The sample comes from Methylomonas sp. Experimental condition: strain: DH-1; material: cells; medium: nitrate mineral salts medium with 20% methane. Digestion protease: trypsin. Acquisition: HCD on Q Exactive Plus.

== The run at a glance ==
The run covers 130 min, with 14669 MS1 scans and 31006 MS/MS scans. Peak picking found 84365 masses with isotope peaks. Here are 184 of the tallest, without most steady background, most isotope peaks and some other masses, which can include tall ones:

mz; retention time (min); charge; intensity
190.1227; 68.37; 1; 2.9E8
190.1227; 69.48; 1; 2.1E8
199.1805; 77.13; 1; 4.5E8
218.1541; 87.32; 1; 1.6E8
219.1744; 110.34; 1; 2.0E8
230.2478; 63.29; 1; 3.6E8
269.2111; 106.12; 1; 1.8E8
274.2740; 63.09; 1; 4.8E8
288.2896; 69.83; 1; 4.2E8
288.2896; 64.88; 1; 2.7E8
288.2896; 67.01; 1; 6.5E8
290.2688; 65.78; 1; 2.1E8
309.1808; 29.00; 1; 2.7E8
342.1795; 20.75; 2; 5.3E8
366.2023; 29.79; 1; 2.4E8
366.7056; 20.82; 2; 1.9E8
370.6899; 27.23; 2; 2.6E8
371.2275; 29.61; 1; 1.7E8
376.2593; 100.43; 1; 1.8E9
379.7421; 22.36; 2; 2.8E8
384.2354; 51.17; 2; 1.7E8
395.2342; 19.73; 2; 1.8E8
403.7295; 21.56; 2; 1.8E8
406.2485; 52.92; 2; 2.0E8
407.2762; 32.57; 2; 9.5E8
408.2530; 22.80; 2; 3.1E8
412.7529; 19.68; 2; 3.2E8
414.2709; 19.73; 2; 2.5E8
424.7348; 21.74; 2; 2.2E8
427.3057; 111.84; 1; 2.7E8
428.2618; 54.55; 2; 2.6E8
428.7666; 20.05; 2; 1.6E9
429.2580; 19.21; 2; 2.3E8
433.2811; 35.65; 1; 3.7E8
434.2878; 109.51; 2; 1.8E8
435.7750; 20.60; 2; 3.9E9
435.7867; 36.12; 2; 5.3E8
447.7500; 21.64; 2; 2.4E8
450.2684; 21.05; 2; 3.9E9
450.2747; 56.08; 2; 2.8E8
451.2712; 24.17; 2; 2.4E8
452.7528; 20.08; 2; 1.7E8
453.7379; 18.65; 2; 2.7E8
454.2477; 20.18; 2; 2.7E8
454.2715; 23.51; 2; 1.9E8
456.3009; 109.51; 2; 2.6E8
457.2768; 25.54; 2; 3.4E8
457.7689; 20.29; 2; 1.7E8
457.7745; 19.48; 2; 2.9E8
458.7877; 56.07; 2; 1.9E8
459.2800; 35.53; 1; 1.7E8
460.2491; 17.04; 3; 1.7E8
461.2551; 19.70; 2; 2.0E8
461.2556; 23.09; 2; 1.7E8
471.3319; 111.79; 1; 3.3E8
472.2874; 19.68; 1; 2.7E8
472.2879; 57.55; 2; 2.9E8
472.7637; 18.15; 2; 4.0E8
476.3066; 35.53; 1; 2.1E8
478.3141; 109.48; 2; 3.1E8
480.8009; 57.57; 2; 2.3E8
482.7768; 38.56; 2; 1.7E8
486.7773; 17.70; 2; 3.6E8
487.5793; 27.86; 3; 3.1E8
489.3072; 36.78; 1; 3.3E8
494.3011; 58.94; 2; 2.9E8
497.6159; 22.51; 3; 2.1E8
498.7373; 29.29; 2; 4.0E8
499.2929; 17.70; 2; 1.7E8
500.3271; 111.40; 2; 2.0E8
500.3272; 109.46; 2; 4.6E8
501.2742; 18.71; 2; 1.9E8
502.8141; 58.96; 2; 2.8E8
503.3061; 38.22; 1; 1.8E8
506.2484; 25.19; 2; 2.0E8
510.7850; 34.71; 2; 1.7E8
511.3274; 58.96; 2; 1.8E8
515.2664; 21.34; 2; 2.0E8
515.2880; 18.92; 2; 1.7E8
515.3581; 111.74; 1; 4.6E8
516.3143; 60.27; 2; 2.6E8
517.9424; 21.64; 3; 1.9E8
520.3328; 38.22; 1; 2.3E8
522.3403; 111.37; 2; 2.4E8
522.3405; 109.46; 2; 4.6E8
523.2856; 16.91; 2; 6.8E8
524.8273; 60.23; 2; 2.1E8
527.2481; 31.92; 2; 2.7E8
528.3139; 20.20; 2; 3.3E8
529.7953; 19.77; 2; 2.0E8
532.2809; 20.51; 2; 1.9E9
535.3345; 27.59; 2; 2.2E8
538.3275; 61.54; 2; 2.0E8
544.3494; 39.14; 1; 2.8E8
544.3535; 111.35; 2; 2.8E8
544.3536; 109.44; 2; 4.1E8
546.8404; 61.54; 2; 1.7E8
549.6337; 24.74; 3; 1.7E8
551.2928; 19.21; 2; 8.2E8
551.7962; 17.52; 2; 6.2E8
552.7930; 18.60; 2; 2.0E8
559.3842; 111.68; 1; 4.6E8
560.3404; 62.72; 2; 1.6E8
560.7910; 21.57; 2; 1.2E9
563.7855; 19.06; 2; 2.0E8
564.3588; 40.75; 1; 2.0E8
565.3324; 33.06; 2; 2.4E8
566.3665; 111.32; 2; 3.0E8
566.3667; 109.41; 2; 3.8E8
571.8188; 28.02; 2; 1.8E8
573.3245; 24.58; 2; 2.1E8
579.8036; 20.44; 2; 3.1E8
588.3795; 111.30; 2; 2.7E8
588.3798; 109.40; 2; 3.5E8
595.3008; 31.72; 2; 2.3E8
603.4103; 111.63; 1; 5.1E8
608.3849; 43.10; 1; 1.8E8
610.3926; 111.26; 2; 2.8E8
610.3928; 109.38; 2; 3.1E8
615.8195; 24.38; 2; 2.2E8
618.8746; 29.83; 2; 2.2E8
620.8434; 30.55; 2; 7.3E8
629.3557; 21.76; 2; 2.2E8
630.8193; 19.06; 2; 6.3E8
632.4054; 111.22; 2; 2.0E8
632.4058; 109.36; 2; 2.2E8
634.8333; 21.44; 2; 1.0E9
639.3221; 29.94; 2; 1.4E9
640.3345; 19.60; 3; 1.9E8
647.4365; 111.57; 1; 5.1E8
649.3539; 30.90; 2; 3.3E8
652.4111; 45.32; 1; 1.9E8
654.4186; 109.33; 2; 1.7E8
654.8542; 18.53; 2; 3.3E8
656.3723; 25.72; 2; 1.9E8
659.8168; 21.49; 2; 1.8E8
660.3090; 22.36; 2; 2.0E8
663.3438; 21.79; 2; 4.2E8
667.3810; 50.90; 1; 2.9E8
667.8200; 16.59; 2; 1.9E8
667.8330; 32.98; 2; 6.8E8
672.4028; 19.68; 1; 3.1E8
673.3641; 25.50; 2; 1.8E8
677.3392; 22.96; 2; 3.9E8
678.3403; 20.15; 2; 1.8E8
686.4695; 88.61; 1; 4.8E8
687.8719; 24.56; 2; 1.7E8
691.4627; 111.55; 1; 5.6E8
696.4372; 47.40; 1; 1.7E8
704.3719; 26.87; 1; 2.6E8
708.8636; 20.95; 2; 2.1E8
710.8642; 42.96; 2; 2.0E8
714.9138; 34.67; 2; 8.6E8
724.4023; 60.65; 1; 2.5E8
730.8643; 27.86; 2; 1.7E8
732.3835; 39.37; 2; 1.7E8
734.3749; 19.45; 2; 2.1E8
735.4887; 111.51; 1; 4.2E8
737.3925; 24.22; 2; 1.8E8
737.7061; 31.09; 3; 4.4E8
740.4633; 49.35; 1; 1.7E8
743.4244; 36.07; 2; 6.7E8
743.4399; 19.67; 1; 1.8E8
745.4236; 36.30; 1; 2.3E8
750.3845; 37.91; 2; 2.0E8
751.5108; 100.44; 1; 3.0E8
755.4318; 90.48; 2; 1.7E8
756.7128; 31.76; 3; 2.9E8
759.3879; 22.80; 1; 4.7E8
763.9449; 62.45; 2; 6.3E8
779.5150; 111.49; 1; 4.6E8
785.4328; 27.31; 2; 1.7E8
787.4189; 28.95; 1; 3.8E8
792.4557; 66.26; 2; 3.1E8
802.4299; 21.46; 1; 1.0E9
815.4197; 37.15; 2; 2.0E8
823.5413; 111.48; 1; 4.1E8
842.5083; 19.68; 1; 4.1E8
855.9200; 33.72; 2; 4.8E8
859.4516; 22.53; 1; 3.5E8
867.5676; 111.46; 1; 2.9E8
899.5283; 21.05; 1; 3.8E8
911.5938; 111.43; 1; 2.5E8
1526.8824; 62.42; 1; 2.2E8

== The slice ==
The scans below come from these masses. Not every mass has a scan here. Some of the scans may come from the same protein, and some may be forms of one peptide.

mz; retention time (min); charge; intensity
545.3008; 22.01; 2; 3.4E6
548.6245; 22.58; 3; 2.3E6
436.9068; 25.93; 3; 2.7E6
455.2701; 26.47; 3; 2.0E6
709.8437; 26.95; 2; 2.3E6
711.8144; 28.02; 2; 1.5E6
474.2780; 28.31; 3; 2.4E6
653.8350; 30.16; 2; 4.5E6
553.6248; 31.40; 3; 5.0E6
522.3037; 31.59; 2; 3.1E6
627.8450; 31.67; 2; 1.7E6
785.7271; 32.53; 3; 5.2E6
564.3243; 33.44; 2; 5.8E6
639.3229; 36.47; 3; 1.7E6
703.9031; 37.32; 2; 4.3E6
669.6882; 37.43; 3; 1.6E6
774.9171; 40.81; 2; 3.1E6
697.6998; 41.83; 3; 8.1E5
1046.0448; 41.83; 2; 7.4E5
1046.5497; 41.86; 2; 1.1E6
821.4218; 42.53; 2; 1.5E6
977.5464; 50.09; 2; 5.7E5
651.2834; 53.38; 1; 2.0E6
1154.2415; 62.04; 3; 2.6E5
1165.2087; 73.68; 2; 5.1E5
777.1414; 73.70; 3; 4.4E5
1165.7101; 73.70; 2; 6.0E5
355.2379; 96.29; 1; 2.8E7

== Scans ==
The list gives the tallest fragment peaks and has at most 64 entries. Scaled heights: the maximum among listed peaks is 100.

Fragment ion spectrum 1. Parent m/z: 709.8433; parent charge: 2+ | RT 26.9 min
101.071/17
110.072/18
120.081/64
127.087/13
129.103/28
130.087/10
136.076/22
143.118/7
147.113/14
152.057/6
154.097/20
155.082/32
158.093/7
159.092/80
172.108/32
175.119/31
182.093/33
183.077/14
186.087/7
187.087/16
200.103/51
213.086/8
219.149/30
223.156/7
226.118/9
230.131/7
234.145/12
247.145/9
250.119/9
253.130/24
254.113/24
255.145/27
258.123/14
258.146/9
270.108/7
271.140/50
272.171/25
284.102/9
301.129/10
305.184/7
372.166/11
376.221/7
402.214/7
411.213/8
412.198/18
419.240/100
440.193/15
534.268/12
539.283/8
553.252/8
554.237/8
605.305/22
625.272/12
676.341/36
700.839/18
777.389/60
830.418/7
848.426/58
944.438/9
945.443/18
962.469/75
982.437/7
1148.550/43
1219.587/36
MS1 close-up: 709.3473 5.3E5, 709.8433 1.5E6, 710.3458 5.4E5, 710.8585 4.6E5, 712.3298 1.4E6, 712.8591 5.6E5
Peptide candidates:
1) QAAWNATAADFPR: 0.99
Peak assignments:
101.071 a1
120.081 F immonium
158.093 y1-17
159.092 W immonium
172.108 a2
175.119 y1
182.093 b2-18
183.077 b2-17
186.087 internal NA
200.103 b2
230.131 internal AW-28
253.130 b3-18
254.113 b3-17
255.145 y2-17
258.123 internal AW
271.140 b3
272.171 y2
301.129 internal WN
372.166 internal AWN
402.214 y3-17
419.240 y3
440.193 b4-17
534.268 y4
553.252 b5-18
554.237 b5-17
605.305 y5
625.272 b6-17
676.341 y6
700.839 prec-18(2+)
777.389 y7
830.418 y8-18
848.426 y8
945.443 y9-17
962.469 y9
982.437 b10-18
1148.550 y10
1219.587 y11

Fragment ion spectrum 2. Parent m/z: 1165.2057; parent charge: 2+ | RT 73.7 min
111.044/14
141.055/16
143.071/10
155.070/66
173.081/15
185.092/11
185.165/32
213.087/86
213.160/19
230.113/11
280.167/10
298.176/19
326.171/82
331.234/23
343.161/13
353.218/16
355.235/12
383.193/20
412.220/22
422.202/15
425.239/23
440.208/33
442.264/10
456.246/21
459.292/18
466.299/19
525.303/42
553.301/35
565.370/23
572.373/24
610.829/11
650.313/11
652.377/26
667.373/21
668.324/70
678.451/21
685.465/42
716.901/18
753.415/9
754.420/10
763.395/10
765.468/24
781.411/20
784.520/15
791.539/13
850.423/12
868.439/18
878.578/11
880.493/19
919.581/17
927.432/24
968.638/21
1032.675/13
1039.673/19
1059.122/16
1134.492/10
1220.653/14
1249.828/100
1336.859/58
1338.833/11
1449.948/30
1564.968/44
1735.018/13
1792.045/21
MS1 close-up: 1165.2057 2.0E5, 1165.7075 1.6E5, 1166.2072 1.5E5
Peptide candidates:
1) VIPDLGGIDLSPLAALVLLQLAK: 0.50
2) VLPDLGGIDLSPLAALVLLQLAK: 0.50
Leucine and isoleucine cannot be told apart here.
Peak assignments (first sequence):
185.165 a2
213.160 b2
280.167 internal LSP-18
298.176 internal LSP
326.171 internal IPD
331.234 y3
343.161 internal DLGG
353.218 internal PLAA
355.235 internal LLQ
383.193 internal PDLG
425.239 b4
442.264 y4-17
459.292 y4
466.299 internal PLAAL
553.301 internal PDLGGI
565.370 internal PLAALV
572.373 y5
652.377 b7
685.465 y6
784.520 y7
880.493 b9
968.638 y9
1039.673 y10
1059.122 y21(2+)
1249.828 y12
1336.859 y13
1449.948 y14
1564.968 y15

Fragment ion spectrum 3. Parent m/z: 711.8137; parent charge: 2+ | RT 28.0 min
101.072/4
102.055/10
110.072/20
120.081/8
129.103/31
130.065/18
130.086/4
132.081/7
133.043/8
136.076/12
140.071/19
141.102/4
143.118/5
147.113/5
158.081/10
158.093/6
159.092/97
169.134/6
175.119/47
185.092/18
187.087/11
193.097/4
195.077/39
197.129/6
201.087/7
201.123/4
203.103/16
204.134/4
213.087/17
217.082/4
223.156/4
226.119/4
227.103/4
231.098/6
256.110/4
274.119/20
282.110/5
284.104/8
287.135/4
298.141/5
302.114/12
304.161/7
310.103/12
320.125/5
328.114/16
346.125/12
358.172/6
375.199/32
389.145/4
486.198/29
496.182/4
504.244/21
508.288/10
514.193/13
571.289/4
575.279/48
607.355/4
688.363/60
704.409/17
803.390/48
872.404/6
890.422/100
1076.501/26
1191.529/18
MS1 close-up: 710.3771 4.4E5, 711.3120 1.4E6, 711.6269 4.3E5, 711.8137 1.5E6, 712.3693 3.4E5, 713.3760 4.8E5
Peptide candidates:
1) ETDWSDLAEAER picked at isotope +1: 0.99
Peak assignments:
102.055 a1
158.093 y1-17
159.092 W immonium
175.119 y1
201.087 internal AE
203.103 a2
213.087 b2-18
217.082 internal TD
231.098 b2
256.110 internal WS-18
274.119 internal WS
287.135 y2-17
302.114 internal DW
304.161 y2
328.114 b3-18
346.125 b3
358.172 y3-17
375.199 y3
389.145 internal DWS
504.244 y4
514.193 b4-18
575.279 y5
688.363 y6
803.390 y7
872.404 y8-18
890.422 y8
1076.501 y9
1191.529 y10

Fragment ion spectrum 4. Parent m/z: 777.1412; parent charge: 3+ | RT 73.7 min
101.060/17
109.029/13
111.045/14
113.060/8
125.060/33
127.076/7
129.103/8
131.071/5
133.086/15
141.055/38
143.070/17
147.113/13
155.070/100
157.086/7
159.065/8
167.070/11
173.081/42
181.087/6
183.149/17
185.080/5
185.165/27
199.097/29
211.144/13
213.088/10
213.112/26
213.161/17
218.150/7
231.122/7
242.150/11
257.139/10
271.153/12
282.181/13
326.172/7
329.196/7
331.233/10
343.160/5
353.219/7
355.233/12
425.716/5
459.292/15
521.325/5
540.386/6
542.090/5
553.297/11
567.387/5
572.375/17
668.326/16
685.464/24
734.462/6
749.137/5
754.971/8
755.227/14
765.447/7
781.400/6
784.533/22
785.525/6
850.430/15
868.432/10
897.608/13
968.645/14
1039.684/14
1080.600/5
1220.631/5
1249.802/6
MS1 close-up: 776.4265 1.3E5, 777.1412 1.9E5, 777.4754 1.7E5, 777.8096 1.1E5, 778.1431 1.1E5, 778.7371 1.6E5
Peptide candidates:
1) VIPDLGGIDLSPLAALVLLQLAK: 0.50
2) VLPDLGGIDLSPLAALVLLQLAK: 0.50
Leucine and isoleucine cannot be told apart here.
Peak assignments (first sequence):
129.103 y1-18
147.113 y1
185.165 a2
213.161 b2
218.150 y2
282.181 internal PLA
326.172 internal IPD
331.233 y3
343.160 internal DLGG
353.219 internal PLAA
355.233 internal LLQ
459.292 y4
553.297 internal PDLGGI
572.375 y5
685.464 y6
765.447 b8
784.533 y7
897.608 y8
968.645 y9
1039.684 y10
1080.600 b11
1249.802 y12

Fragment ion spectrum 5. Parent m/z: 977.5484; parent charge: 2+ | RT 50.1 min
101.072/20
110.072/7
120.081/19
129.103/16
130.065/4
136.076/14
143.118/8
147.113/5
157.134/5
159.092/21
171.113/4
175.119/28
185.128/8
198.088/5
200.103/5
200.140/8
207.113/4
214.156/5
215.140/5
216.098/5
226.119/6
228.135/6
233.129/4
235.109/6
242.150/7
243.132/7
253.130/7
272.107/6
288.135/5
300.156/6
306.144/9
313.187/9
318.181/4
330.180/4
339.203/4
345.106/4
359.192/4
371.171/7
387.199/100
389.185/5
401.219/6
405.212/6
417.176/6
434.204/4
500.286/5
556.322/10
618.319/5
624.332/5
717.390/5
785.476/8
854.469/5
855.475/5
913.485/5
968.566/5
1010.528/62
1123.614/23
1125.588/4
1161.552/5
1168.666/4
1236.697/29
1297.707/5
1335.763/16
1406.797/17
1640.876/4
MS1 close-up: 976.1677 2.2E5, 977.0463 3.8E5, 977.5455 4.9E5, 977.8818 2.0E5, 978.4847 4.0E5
Peptide candidates:
1) LAQSFAVLLPQLVADPDR picked at isotope +1: 0.99
Peak assignments:
101.072 Q immonium
120.081 F immonium
143.118 internal AV-28
157.134 a2
171.113 internal AV
175.119 y1
185.128 b2
198.088 internal QS-18
200.103 internal AQ
207.113 internal SF-28
214.156 internal QL-28
216.098 internal QS
226.119 internal PQ
235.109 internal SF
242.150 internal QL
288.135 internal SFA-18
306.144 internal SFA
313.187 b3
318.181 internal FAV
339.203 internal LPQ
387.199 y3
405.212 internal SFAV
434.204 internal AQSF
618.319 b6
624.332 internal PQLVAD
717.390 b7
913.485 y8
1010.528 y9
1123.614 y10
1168.666 b11
1236.697 y11
1335.763 y12
1406.797 y13

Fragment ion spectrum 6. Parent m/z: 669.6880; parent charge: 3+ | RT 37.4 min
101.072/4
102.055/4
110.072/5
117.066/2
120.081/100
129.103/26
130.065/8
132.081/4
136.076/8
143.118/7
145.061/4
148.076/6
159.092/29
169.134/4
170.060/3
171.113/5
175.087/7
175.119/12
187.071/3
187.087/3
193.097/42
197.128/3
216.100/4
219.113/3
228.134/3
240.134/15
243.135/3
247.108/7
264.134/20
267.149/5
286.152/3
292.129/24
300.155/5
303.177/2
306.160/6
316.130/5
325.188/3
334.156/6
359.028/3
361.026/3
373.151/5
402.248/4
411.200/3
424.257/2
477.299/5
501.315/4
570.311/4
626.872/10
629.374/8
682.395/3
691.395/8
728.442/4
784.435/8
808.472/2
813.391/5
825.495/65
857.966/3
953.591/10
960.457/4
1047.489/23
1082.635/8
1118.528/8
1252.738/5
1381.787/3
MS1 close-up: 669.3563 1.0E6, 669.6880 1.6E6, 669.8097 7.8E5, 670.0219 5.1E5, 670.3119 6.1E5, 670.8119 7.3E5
Peptide candidates:
1) SGFFWEGLEKPVQVVQR picked at isotope +1: 0.99
Peak assignments:
101.072 Q immonium
102.055 E immonium
117.066 a2
120.081 F immonium
143.118 internal GL-28
145.061 b2
159.092 W immonium
169.134 internal PV-28
171.113 internal GL
175.119 y1
187.071 internal EG
197.128 internal PV
228.134 internal VQ
243.135 internal LE
264.134 a3
286.152 y2-17
292.129 b3
300.155 internal EGL
303.177 y2
306.160 internal FW-28
316.130 internal WE
325.188 internal PVQ
334.156 internal FW
373.151 internal WEG
402.248 y3
424.257 internal PVQV
477.299 y8(2+)
501.315 y4
626.872 y11(2+)
629.374 y5
682.395 y12-18(2+)
691.395 y12(2+)
728.442 y6
784.435 y13(2+)
808.472 y7-17
825.495 y7
857.966 y14(2+)
953.591 y8
1082.635 y9
1252.738 y11
1381.787 y12

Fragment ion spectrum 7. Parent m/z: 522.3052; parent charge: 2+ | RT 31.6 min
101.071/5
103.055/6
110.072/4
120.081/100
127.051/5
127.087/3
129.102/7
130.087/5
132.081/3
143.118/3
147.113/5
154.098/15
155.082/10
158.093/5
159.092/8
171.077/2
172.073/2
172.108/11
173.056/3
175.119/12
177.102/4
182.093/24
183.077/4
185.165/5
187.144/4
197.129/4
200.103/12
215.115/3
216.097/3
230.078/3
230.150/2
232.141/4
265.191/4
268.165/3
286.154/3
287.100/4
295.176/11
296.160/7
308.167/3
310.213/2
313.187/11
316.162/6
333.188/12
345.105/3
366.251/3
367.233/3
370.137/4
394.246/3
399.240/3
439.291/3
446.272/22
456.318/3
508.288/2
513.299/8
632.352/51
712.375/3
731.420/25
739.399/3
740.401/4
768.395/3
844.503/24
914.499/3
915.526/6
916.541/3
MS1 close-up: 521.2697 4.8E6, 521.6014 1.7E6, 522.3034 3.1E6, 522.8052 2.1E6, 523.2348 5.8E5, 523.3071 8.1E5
Peptide candidates:
1) QALVWLTGR: 0.99
Peak assignments:
101.071 a1
158.093 y1-17
159.092 W immonium
172.108 a2
175.119 y1
182.093 b2-18
183.077 b2-17
200.103 b2
215.115 y2-17
232.141 y2
286.154 internal VW
295.176 b3-18
296.160 b3-17
308.167 y5-17(2+)
313.187 b3
316.162 y3-17
333.188 y3
394.246 b4-18
399.240 internal LVW
446.272 y4
513.299 prec-18(2+)
632.352 y5
731.420 y6
844.503 y7

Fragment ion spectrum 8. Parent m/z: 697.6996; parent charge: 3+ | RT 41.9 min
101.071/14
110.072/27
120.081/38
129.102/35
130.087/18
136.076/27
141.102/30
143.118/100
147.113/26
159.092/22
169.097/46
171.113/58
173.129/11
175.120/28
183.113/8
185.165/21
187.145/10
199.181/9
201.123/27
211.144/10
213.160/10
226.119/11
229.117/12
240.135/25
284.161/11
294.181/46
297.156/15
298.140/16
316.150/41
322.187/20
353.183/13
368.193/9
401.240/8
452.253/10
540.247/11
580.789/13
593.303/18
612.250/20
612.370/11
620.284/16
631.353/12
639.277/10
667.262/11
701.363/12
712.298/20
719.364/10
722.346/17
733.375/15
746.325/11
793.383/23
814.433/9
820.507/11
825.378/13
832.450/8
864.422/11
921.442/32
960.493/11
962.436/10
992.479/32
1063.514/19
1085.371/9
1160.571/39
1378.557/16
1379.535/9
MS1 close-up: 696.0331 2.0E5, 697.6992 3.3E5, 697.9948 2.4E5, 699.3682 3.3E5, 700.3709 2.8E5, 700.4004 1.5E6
Peptide candidates:
1) QQLVSYLVPAAGAAEAAEFR: 0.99
Peak assignments:
101.071 a1
120.081 F immonium
136.076 Y immonium
175.120 y1
226.119 y3(2+)
240.135 internal PAA
297.156 y5(2+)
322.187 y2
353.183 b3-17
368.193 internal PAAGA
452.253 b4-17
580.789 y12(2+)
593.303 y5
701.363 b6-18
719.364 b6
722.346 y6
793.383 y7
832.450 b7
864.422 y8
921.442 y9
992.479 y10
1063.514 y11
1160.571 y12

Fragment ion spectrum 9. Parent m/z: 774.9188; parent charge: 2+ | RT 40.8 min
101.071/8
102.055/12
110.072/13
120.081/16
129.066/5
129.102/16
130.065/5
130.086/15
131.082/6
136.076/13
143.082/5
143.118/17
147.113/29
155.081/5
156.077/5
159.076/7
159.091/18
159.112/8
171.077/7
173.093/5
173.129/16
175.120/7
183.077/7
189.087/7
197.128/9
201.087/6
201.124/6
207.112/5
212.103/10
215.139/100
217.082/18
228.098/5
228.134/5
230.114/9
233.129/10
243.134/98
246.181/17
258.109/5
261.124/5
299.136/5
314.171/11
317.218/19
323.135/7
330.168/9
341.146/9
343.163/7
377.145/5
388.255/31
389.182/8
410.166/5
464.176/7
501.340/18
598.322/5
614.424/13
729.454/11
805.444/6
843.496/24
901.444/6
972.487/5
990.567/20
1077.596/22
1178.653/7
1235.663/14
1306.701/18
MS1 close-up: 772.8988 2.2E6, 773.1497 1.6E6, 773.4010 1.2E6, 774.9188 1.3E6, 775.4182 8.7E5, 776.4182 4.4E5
Peptide candidates:
1) IEAGTSFNDLLAAVK: 0.99
Peak assignments:
101.071 internal AG-28
102.055 E immonium
120.081 F immonium
129.066 internal AG
129.102 y1-18
130.086 y1-17
131.082 internal GT-28
143.082 internal AA
147.113 y1
159.076 internal GT
171.077 internal TS-18
173.093 internal EA-28
183.077 internal EA-18
189.087 internal TS
201.087 internal EA
212.103 internal AGT-18
215.139 a2
230.114 internal AGT
243.134 b2
246.181 y2
258.109 internal EAG
314.171 b3
317.218 y3
343.163 internal NDL
377.145 internal FND
388.255 y4
464.176 internal SFND
501.340 y5
614.424 y6
729.454 y7
843.496 y8
990.567 y9
1077.596 y10
1235.663 y12
1306.701 y13

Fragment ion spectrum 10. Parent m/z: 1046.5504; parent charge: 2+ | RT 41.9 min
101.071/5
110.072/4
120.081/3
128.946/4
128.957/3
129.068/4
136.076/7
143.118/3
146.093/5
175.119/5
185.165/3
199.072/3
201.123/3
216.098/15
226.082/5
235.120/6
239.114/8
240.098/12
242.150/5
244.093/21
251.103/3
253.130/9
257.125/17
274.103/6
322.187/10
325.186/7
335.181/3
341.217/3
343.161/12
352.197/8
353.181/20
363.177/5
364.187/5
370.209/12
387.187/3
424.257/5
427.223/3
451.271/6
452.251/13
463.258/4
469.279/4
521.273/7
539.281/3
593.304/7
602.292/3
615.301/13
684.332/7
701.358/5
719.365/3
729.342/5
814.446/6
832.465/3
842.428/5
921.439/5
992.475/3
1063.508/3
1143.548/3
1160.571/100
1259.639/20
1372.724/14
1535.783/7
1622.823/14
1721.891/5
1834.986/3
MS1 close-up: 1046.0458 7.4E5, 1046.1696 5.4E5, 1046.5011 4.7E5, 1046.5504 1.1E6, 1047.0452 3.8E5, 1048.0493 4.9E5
Peptide candidates:
1) QQLVSYLVPAAGAAEAAEFR picked at isotope +1: 0.99
Peak assignments:
101.071 a1
120.081 F immonium
129.068 internal AG
136.076 Y immonium
175.119 y1
239.114 b2-18
240.098 b2-17
242.150 internal QL
251.103 internal SY
257.125 b2
322.187 y2
341.217 internal QLV
343.161 internal AAEA
352.197 b3-18
353.181 b3-17
364.187 internal SYL
370.209 b3
451.271 b4-18
452.251 b4-17
463.258 internal LVSY
469.279 b4
539.281 b5-17
593.304 y5
701.358 b6-18
719.365 b6
814.446 b7-18
832.465 b7
921.439 y9
992.475 y10
1063.508 y11
1143.548 y12-17
1160.571 y12
1259.639 y13
1372.724 y14
1535.783 y15
1622.823 y16
1721.891 y17
1834.986 y18

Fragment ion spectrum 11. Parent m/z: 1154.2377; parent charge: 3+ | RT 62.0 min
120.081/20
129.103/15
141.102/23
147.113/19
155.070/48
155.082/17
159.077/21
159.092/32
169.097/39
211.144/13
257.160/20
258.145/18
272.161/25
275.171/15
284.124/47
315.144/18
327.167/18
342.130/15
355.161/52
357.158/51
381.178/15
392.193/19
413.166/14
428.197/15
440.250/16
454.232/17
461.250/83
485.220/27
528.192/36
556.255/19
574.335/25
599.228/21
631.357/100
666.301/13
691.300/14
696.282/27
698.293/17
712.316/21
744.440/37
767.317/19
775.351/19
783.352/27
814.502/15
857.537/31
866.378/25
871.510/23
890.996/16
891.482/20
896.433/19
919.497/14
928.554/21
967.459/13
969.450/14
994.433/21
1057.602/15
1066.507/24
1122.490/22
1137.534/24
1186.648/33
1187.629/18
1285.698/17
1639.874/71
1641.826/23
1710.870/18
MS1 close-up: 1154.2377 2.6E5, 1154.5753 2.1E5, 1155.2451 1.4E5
Peptide candidates:
1) SALPAPDEADAVQ[Deamidated]AGPMQAPADAVEEALLGIWQK: 0.30
2) SALPAPDEADAVQAGPMQAPADAVEEALLGIWQK picked at isotope +1: 0.30
3) SALPAPDEADAVQAGPMQ[Deamidated]APADAVEEALLGIWQK: 0.25
Either deamidation, or the instrument picked a heavier isotope.
Peak assignments (first sequence):
129.103 y1-18
147.113 y1
159.077 b2
159.092 W immonium
257.160 y2-18
258.145 y2-17
272.161 b3
275.171 y2
284.124 internal APD
342.130 internal PDE
355.161 internal Q[Deamidated]AGP
357.158 internal PMQ
381.178 internal PAPD
413.166 internal APDE
428.197 internal PMQA
440.250 b5
454.232 internal PADAV
461.250 y3
528.192 internal PDEAD
574.335 y4
599.228 internal PDEADA
631.357 y5
744.440 y6
928.554 y8
1057.602 y9
1137.534 b12
1186.648 y10
1639.874 y15

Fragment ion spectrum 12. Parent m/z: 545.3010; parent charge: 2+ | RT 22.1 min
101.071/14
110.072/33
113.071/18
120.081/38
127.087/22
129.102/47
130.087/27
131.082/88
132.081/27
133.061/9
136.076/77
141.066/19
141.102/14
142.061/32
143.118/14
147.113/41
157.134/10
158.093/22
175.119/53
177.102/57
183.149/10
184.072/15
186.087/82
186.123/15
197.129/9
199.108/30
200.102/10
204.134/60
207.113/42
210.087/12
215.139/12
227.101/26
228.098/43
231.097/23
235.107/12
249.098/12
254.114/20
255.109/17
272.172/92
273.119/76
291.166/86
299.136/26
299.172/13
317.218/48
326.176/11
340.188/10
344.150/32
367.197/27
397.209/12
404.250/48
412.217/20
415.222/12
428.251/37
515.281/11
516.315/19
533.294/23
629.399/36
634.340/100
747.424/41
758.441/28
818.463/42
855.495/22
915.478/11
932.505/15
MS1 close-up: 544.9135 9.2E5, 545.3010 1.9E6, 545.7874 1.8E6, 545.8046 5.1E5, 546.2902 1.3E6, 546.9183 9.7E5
Peptide candidates:
1) YAPELAQGLK: 0.95
Peak assignments:
101.071 Q immonium
129.102 y1-18
130.087 y1-17
136.076 Y immonium
147.113 y1
207.113 a2
235.107 b2
317.218 y3
428.251 y8(2+)
516.315 y5
629.399 y6
758.441 y7
855.495 y8

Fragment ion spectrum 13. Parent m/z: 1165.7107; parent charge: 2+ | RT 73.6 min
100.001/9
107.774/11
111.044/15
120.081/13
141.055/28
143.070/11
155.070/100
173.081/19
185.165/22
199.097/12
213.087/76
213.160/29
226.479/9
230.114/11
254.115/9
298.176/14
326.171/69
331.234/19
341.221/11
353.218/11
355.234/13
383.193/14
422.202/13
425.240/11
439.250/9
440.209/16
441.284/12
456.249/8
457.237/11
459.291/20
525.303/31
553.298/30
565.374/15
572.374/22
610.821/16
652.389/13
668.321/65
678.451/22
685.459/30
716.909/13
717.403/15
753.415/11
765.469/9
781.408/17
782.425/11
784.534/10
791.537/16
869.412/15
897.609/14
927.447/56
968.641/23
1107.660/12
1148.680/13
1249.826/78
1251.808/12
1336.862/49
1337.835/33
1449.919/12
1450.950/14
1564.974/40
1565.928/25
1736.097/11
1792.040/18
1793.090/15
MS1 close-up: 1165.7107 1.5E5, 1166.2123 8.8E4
Peptide candidates:
1) VIPDLGGIDLSPLAALVLLQLAK picked at isotope +1: 0.50
2) VLPDLGGIDLSPLAALVLLQLAK picked at isotope +1: 0.50
Leucine and isoleucine cannot be told apart here.
Peak assignments (first sequence):
185.165 a2
213.160 b2
298.176 internal LSP
326.171 internal IPD
331.234 y3
341.221 internal LGGI
353.218 internal PLAA
355.234 internal LLQ
383.193 internal PDLG
425.240 b4
441.284 y4-18
459.291 y4
553.298 internal PDLGGI
565.374 internal PLAALV
572.374 y5
685.459 y6
784.534 y7
897.609 y8
968.641 y9
1249.826 y12
1336.862 y13
1449.919 y14
1564.974 y15

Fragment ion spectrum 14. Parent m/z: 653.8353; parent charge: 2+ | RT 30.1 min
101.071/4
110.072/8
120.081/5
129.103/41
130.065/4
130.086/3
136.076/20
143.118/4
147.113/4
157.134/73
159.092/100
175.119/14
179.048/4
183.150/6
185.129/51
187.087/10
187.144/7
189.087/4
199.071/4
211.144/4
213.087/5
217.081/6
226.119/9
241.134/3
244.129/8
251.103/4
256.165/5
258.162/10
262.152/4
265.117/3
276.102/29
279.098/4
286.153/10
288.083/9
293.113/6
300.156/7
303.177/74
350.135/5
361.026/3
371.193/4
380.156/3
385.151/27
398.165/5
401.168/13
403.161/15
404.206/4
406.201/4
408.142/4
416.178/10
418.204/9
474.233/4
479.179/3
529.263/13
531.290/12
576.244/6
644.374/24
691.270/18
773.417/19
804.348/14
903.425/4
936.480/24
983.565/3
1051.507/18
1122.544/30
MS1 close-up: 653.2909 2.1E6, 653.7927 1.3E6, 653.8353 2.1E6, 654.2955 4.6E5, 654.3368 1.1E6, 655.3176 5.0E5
Peptide candidates:
1) ALADYELLDQR: 0.99
Peak assignments:
101.071 Q immonium
136.076 Y immonium
157.134 a2
175.119 y1
185.129 b2
251.103 internal DY-28
256.165 b3
265.117 internal YE-28
279.098 internal DY
286.153 y2-17
293.113 internal YE
300.156 internal LAD
303.177 y2
350.135 internal ADY
371.193 b4
406.201 internal YEL
408.142 internal DYE
418.204 y3
479.179 internal ADYE
531.290 y4
644.374 y5
773.417 y6
936.480 y7
1051.507 y8
1122.544 y9

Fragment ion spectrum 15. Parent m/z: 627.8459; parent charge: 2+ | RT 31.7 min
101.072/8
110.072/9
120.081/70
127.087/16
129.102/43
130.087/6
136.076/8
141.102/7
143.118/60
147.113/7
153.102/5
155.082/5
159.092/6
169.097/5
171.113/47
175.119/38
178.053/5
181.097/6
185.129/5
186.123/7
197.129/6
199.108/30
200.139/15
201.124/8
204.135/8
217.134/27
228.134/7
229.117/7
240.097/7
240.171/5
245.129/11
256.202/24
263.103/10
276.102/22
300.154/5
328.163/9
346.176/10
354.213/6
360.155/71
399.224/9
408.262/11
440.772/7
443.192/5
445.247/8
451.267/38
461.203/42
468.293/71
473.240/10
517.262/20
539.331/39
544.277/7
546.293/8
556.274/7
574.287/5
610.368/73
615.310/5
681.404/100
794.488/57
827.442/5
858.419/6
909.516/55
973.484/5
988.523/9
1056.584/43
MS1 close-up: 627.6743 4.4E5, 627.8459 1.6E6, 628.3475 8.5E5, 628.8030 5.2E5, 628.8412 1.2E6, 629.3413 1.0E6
Peptide candidates:
1) TPFDLAAAPPVR: 0.99
Peak assignments:
120.081 F immonium
141.102 internal AP-28
169.097 internal AP
171.113 a2
175.119 y1
181.097 b2-18
185.129 internal LA
197.129 internal PV
199.108 b2
201.124 internal DL-28
217.134 internal PF-28
229.117 internal DL
245.129 internal PF
263.103 internal FD
300.154 internal DLA
328.163 b3-18
346.176 b3
354.213 y3-17
360.155 internal PFD
443.192 b4-18
451.267 y4-17
461.203 b4
468.293 y4
473.240 internal PFDL
539.331 y5
544.277 internal PFDLA
546.293 a5
556.274 b5-18
574.287 b5
610.368 y6
615.310 internal PFDLAA
681.404 y7
794.488 y8
909.516 y9
1056.584 y10

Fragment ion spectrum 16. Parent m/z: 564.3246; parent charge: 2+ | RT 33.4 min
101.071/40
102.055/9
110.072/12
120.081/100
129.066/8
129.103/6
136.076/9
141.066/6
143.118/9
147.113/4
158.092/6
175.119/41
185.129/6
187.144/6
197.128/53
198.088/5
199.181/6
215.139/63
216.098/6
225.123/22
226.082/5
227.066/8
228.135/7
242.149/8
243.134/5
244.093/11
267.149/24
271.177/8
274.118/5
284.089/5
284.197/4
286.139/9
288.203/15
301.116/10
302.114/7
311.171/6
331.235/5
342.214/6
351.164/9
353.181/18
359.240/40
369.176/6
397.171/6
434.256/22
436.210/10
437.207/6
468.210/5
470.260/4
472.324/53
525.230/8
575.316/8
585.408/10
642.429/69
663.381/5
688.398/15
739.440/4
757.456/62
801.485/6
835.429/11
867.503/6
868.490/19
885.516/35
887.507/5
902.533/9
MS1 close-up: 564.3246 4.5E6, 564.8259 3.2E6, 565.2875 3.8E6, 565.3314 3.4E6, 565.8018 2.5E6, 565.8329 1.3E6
Peptide candidates:
1) ELQDGLLALR: 0.99
Peak assignments:
101.071 Q immonium
102.055 a1
158.092 y1-17
175.119 y1
185.129 internal LA
215.139 a2
216.098 internal QD-28
225.123 b2-18
242.149 internal LQ
243.134 b2
244.093 internal QD
271.177 y2-17
284.197 internal GLL
286.139 internal DGL
288.203 y2
301.116 internal QDG
342.214 y3-17
353.181 b3-18
359.240 y3
434.256 y8-18(2+)
468.210 b4-18
472.324 y4
525.230 b5-18
585.408 y5
642.429 y6
739.440 y7-18
757.456 y7
867.503 y8-18
868.490 y8-17
885.516 y8

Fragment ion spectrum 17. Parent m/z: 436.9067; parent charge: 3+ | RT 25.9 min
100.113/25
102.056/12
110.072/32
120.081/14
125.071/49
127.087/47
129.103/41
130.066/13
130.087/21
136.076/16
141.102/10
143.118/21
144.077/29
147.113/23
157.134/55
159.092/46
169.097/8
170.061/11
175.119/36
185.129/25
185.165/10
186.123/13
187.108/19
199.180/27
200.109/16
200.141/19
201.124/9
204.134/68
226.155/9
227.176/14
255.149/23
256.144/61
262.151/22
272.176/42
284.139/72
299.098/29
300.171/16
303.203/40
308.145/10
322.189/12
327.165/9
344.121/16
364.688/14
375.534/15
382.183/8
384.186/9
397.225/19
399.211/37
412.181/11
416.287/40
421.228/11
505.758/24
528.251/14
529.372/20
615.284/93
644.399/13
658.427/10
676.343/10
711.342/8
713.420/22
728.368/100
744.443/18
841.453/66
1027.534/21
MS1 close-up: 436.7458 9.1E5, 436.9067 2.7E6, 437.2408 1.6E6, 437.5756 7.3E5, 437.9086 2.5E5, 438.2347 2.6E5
Peptide candidates:
1) LAPWLLSEHSR: 0.99
Peak assignments:
102.056 E immonium
110.072 H immonium
157.134 a2
159.092 W immonium
175.119 y1
185.129 b2
200.109 y3(2+)
262.151 y2
308.145 y5(2+)
364.688 y6(2+)
375.534 y9(3+)
382.183 y3-17
397.225 internal PWL
399.211 y3
421.228 y7(2+)
505.758 y8-17(2+)
528.251 y4
615.284 y5
711.342 y6-17
728.368 y6
841.453 y7
1027.534 y8

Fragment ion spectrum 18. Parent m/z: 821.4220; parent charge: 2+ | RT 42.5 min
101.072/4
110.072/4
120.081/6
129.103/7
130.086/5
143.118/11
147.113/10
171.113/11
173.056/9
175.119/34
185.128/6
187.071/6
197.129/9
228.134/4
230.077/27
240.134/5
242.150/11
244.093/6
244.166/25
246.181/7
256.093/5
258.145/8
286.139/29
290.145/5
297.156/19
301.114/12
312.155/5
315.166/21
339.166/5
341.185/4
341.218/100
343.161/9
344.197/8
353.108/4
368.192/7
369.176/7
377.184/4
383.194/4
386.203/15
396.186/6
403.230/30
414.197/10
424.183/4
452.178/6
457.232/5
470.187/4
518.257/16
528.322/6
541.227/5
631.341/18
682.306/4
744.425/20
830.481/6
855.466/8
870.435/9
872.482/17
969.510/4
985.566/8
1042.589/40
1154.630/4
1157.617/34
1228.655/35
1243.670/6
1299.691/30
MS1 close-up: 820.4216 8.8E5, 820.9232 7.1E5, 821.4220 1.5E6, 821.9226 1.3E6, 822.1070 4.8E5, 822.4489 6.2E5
Peptide candidates:
1) GDGLAADGLQIIDLDR: 0.99
Peak assignments:
101.072 Q immonium
143.118 internal GL-28
171.113 internal GL
173.056 b2
175.119 y1
185.128 internal LA
187.071 internal AD
230.077 b3
242.150 internal LQ
244.093 internal ADG
286.139 internal DGL
290.145 y2
315.166 a4
343.161 b4
386.203 y3-17
396.186 b5-18
403.230 y3
414.197 b5
457.232 internal IDLD
518.257 y4
631.341 y5
744.425 y6
855.466 y7-17
872.482 y7
985.566 y8
1042.589 y9
1157.617 y10
1228.655 y11
1299.691 y12

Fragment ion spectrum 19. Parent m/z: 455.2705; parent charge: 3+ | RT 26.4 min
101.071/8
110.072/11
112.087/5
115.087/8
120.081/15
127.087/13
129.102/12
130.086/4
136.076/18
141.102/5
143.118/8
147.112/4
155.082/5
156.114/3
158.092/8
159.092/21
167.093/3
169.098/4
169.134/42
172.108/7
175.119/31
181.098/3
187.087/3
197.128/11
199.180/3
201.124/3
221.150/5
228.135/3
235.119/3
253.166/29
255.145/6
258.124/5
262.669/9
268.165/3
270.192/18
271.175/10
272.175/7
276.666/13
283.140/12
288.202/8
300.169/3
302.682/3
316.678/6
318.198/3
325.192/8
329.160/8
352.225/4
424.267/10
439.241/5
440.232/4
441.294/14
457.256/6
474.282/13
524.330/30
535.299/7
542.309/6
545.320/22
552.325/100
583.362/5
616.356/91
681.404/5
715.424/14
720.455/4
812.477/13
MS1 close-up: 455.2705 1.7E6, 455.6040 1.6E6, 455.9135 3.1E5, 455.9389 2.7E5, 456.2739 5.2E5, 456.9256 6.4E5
Peptide candidates:
1) IRPGQPVAAWLR: 0.99
Peak assignments:
101.071 Q immonium
112.087 R-17 immonium
127.087 b2-17(2+)
155.082 internal PG
158.092 y1-17
159.092 W immonium
169.134 internal PV-28
175.119 y1
197.128 internal PV
253.166 b2-17
258.124 internal AW
268.165 internal PVA
270.192 b2
271.175 y2-17
276.666 b5(2+)
283.140 internal PGQ
288.202 y2
300.169 y5-17(2+)
316.678 b6-17(2+)
325.192 b6(2+)
329.160 internal AAW
424.267 b4
439.241 internal RPGQ
457.256 y3-17
474.282 y3
524.330 a5
535.299 b5-17
545.320 y4
552.325 b5
616.356 y5
715.424 y6
812.477 y7

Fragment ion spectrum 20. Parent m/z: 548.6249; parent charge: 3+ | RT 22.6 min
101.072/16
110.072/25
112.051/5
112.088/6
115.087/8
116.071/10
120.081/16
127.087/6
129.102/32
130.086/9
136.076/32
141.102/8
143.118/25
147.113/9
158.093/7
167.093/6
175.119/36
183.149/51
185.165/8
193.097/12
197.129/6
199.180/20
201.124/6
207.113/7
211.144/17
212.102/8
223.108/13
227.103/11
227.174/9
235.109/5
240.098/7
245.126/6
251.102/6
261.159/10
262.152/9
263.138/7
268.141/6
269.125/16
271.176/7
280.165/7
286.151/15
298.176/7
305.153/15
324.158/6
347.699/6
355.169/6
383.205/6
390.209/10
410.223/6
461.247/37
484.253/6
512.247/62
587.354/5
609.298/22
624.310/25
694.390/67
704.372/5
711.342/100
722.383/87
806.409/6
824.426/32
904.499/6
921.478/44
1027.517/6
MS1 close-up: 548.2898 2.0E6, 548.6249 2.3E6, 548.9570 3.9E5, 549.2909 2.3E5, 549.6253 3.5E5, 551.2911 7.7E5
Peptide candidates:
1) ERPEPLPLSYAQSR picked at isotope +1: 0.99
Peak assignments:
101.072 Q immonium
112.088 R-17 immonium
136.076 Y immonium
158.093 y1-17
175.119 y1
183.149 internal PL-28
201.124 internal LS
207.113 internal YA-28
211.144 internal PL
223.108 internal SY-28
227.103 internal PE
235.109 internal YA
245.126 y2-17
251.102 internal SY
262.152 y2
268.141 b2-18
269.125 b2-17
280.165 internal PLS-18
286.151 b2
298.176 internal PLS
305.153 b5(2+)
324.158 internal PEP
383.205 b3
390.209 y3
410.223 b7(2+)
461.247 y4
484.253 a4
512.247 b4
609.298 b5
624.310 y5
694.390 a6
704.372 b6-18
711.342 y6
722.383 b6
806.409 y7-18
824.426 y7
921.478 y8

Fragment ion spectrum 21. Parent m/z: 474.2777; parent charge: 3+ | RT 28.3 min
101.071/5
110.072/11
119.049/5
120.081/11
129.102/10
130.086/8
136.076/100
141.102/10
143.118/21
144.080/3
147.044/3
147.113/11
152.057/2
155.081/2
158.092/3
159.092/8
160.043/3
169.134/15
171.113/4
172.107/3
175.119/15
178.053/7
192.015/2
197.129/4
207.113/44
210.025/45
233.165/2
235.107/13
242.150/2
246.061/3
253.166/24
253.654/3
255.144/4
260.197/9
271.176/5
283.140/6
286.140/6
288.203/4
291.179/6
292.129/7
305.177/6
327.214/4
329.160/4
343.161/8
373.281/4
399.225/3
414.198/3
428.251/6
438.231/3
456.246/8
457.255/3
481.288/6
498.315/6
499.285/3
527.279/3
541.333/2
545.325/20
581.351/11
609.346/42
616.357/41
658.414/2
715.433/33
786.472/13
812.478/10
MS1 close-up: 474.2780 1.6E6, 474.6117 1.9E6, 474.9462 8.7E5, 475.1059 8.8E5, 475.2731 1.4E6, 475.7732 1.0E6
Relative to scan 19, this peptide measures about 57.02 Da heavier. The peaks in common include scan 19's y1, y2, y4, y5 and y7. Shifted by that mass, divided by the ion's charge: that scan's b2 to 327.214, b4 to 481.288, b5 to 609.346, b5(2+) to 305.177.
Peptide candidates:
1) [Carbamidomethyl]-IRPGQPVAAWLR: 0.80
2) something unlisted: 0.20
Peak assignments:
101.071 Q immonium
143.118 a1
158.092 y1-17
159.092 W immonium
171.113 b1
175.119 y1
242.150 internal VAA
271.176 y2-17
283.140 internal PGQ
288.203 y2
305.177 b5(2+)
327.214 b2
329.160 internal AAW
457.255 y3-17
481.288 b4
499.285 y9(2+)
545.325 y4
581.351 a5
609.346 b5
616.357 y5
812.478 y7

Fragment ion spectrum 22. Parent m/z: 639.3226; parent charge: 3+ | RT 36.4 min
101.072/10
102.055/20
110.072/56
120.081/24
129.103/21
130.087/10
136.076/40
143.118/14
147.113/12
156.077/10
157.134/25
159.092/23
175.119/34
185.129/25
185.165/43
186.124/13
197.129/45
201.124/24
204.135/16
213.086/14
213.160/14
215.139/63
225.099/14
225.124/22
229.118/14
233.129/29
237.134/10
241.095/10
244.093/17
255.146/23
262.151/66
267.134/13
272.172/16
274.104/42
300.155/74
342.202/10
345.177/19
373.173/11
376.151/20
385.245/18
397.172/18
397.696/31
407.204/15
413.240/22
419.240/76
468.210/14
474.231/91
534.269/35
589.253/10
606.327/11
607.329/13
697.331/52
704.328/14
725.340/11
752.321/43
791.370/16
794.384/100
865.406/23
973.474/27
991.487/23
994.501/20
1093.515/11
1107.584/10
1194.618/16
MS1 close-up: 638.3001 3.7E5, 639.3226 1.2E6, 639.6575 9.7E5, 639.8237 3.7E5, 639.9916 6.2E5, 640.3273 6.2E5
Peptide candidates:
1) ELDGAVHSISLPYDFPR: 0.99
Peak assignments:
102.055 a1
110.072 H immonium
120.081 F immonium
136.076 Y immonium
175.119 y1
201.124 internal SI
215.139 a2
225.099 internal HS
225.124 b2-18
229.118 internal LD
237.134 internal VH
244.093 internal DGA
255.146 y2-17
272.172 y2
376.151 internal PYD
397.172 b4-18
397.696 y6(2+)
419.240 y3
468.210 b5-18
534.269 y4
697.331 y5
791.370 b8-18
794.384 y6
991.487 b10-18
994.501 y8
1107.584 y9
1194.618 y10

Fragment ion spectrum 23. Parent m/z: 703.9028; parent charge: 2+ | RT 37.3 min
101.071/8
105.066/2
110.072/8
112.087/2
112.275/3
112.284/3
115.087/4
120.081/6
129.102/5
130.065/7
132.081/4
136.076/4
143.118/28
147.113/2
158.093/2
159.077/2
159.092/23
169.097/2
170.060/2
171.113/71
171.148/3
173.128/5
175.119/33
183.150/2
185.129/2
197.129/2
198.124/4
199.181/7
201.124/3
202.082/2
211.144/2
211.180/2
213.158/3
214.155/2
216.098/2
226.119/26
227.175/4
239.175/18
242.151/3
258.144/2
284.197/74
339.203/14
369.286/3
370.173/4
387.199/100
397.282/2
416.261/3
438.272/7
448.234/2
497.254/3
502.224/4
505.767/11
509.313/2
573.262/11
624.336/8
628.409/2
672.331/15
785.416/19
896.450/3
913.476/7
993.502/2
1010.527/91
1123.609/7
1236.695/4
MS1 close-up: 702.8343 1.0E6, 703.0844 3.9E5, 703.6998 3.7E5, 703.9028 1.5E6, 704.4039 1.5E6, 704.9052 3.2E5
Peptide candidates:
1) AVLLPQLVADPDR: 0.99
Peak assignments:
101.071 Q immonium
112.087 R-17 immonium
143.118 a2
158.093 y1-17
171.113 b2
175.119 y1
183.150 internal LP-28
198.124 internal PQ-28
199.181 internal LL-28
211.144 internal LP
213.158 internal VL
214.155 internal QL-28
226.119 internal PQ
227.175 internal LL
242.151 internal QL
284.197 b3
339.203 internal LPQ
369.286 a4
370.173 y3-17
387.199 y3
397.282 b4
438.272 internal PQLV
448.234 y8-18(2+)
497.254 y9-17(2+)
502.224 y4
505.767 y9(2+)
573.262 y5
624.336 internal PQLVAD
672.331 y6
785.416 y7
896.450 y8-17
913.476 y8
993.502 y9-17
1010.527 y9
1123.609 y10
1236.695 y11

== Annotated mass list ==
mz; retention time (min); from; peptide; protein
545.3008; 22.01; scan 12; YAPELAQGLK; Carrier domain-containing protein (A0AA91I3M2)
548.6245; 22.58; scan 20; ERPEPLPLSYAQSR picked at isotope +1; Carrier domain-containing protein (A0AA91I3M2)
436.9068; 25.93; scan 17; LAPWLLSEHSR; Carrier domain-containing protein (A0AA91I3M2)
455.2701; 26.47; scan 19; IRPGQPVAAWLR; Carrier domain-containing protein (A0AA91I3M2)
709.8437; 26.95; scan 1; QAAWNATAADFPR; Carrier domain-containing protein (A0AA91I3M2)
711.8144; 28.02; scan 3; ETDWSDLAEAER picked at isotope +1; Carrier domain-containing protein (A0AA91I3M2)
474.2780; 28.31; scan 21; [Carbamidomethyl]-IRPGQPVAAWLR (uncertain); Carrier domain-containing protein (A0AA91I3M2), if the peptide is right
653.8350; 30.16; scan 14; ALADYELLDQR; Carrier domain-containing protein (A0AA91I3M2)
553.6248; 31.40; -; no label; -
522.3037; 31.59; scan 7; QALVWLTGR; a variant or close relative of Carrier domain-containing protein (A0AA91I3M2)
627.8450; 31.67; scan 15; TPFDLAAAPPVR; Carrier domain-containing protein (A0AA91I3M2)
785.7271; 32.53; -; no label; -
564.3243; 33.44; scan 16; ELQDGLLALR; Carrier domain-containing protein (A0AA91I3M2)
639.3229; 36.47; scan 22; ELDGAVHSISLPYDFPR; Carrier domain-containing protein (A0AA91I3M2)
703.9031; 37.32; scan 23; AVLLPQLVADPDR; Carrier domain-containing protein (A0AA91I3M2)
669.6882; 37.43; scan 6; SGFFWEGLEKPVQVVQR picked at isotope +1; Carrier domain-containing protein (A0AA91I3M2)
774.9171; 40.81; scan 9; IEAGTSFNDLLAAVK; Carrier domain-containing protein (A0AA91I3M2)
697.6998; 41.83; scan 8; QQLVSYLVPAAGAAEAAEFR; Carrier domain-containing protein (A0AA91I3M2)
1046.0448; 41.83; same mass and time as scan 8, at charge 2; QQLVSYLVPAAGAAEAAEFR; Carrier domain-containing protein (A0AA91I3M2)
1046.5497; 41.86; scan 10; QQLVSYLVPAAGAAEAAEFR picked at isotope +1; Carrier domain-containing protein (A0AA91I3M2)
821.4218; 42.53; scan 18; GDGLAADGLQIIDLDR; Carrier domain-containing protein (A0AA91I3M2)
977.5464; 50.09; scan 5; LAQSFAVLLPQLVADPDR picked at isotope +1; a variant or close relative of Carrier domain-containing protein (A0AA91I3M2)
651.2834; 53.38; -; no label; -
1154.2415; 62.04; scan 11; SALPAPDEADAVQ[Deamidated]AGPMQAPADAVEEALLGIWQK (uncertain); Carrier domain-containing protein (A0AA91I3M2)
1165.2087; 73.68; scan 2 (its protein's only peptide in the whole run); VIPDLGGIDLSPLAALVLLQLAK (I or L uncertain); YggT family protein (A0A177P3G4) (rests on one peptide)
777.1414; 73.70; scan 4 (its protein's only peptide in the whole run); VIPDLGGIDLSPLAALVLLQLAK (I or L uncertain); YggT family protein (A0A177P3G4) (rests on one peptide)
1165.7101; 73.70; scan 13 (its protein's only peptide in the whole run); VIPDLGGIDLSPLAALVLLQLAK picked at isotope +1 (I or L uncertain); YggT family protein (A0A177P3G4) (rests on one peptide)
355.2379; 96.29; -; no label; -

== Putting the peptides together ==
- Scans 1, 3, 5, 6, 7, 8, 9, 10, 11, 12, 14, 15, 16, 17, 18, 19, 20, 22 and 23: 18 peptides of Carrier domain-containing protein (A1356_02525, A0AA91I3M2, Methylomonas koyamae) or of its close relatives. Scan 21 may belong here too.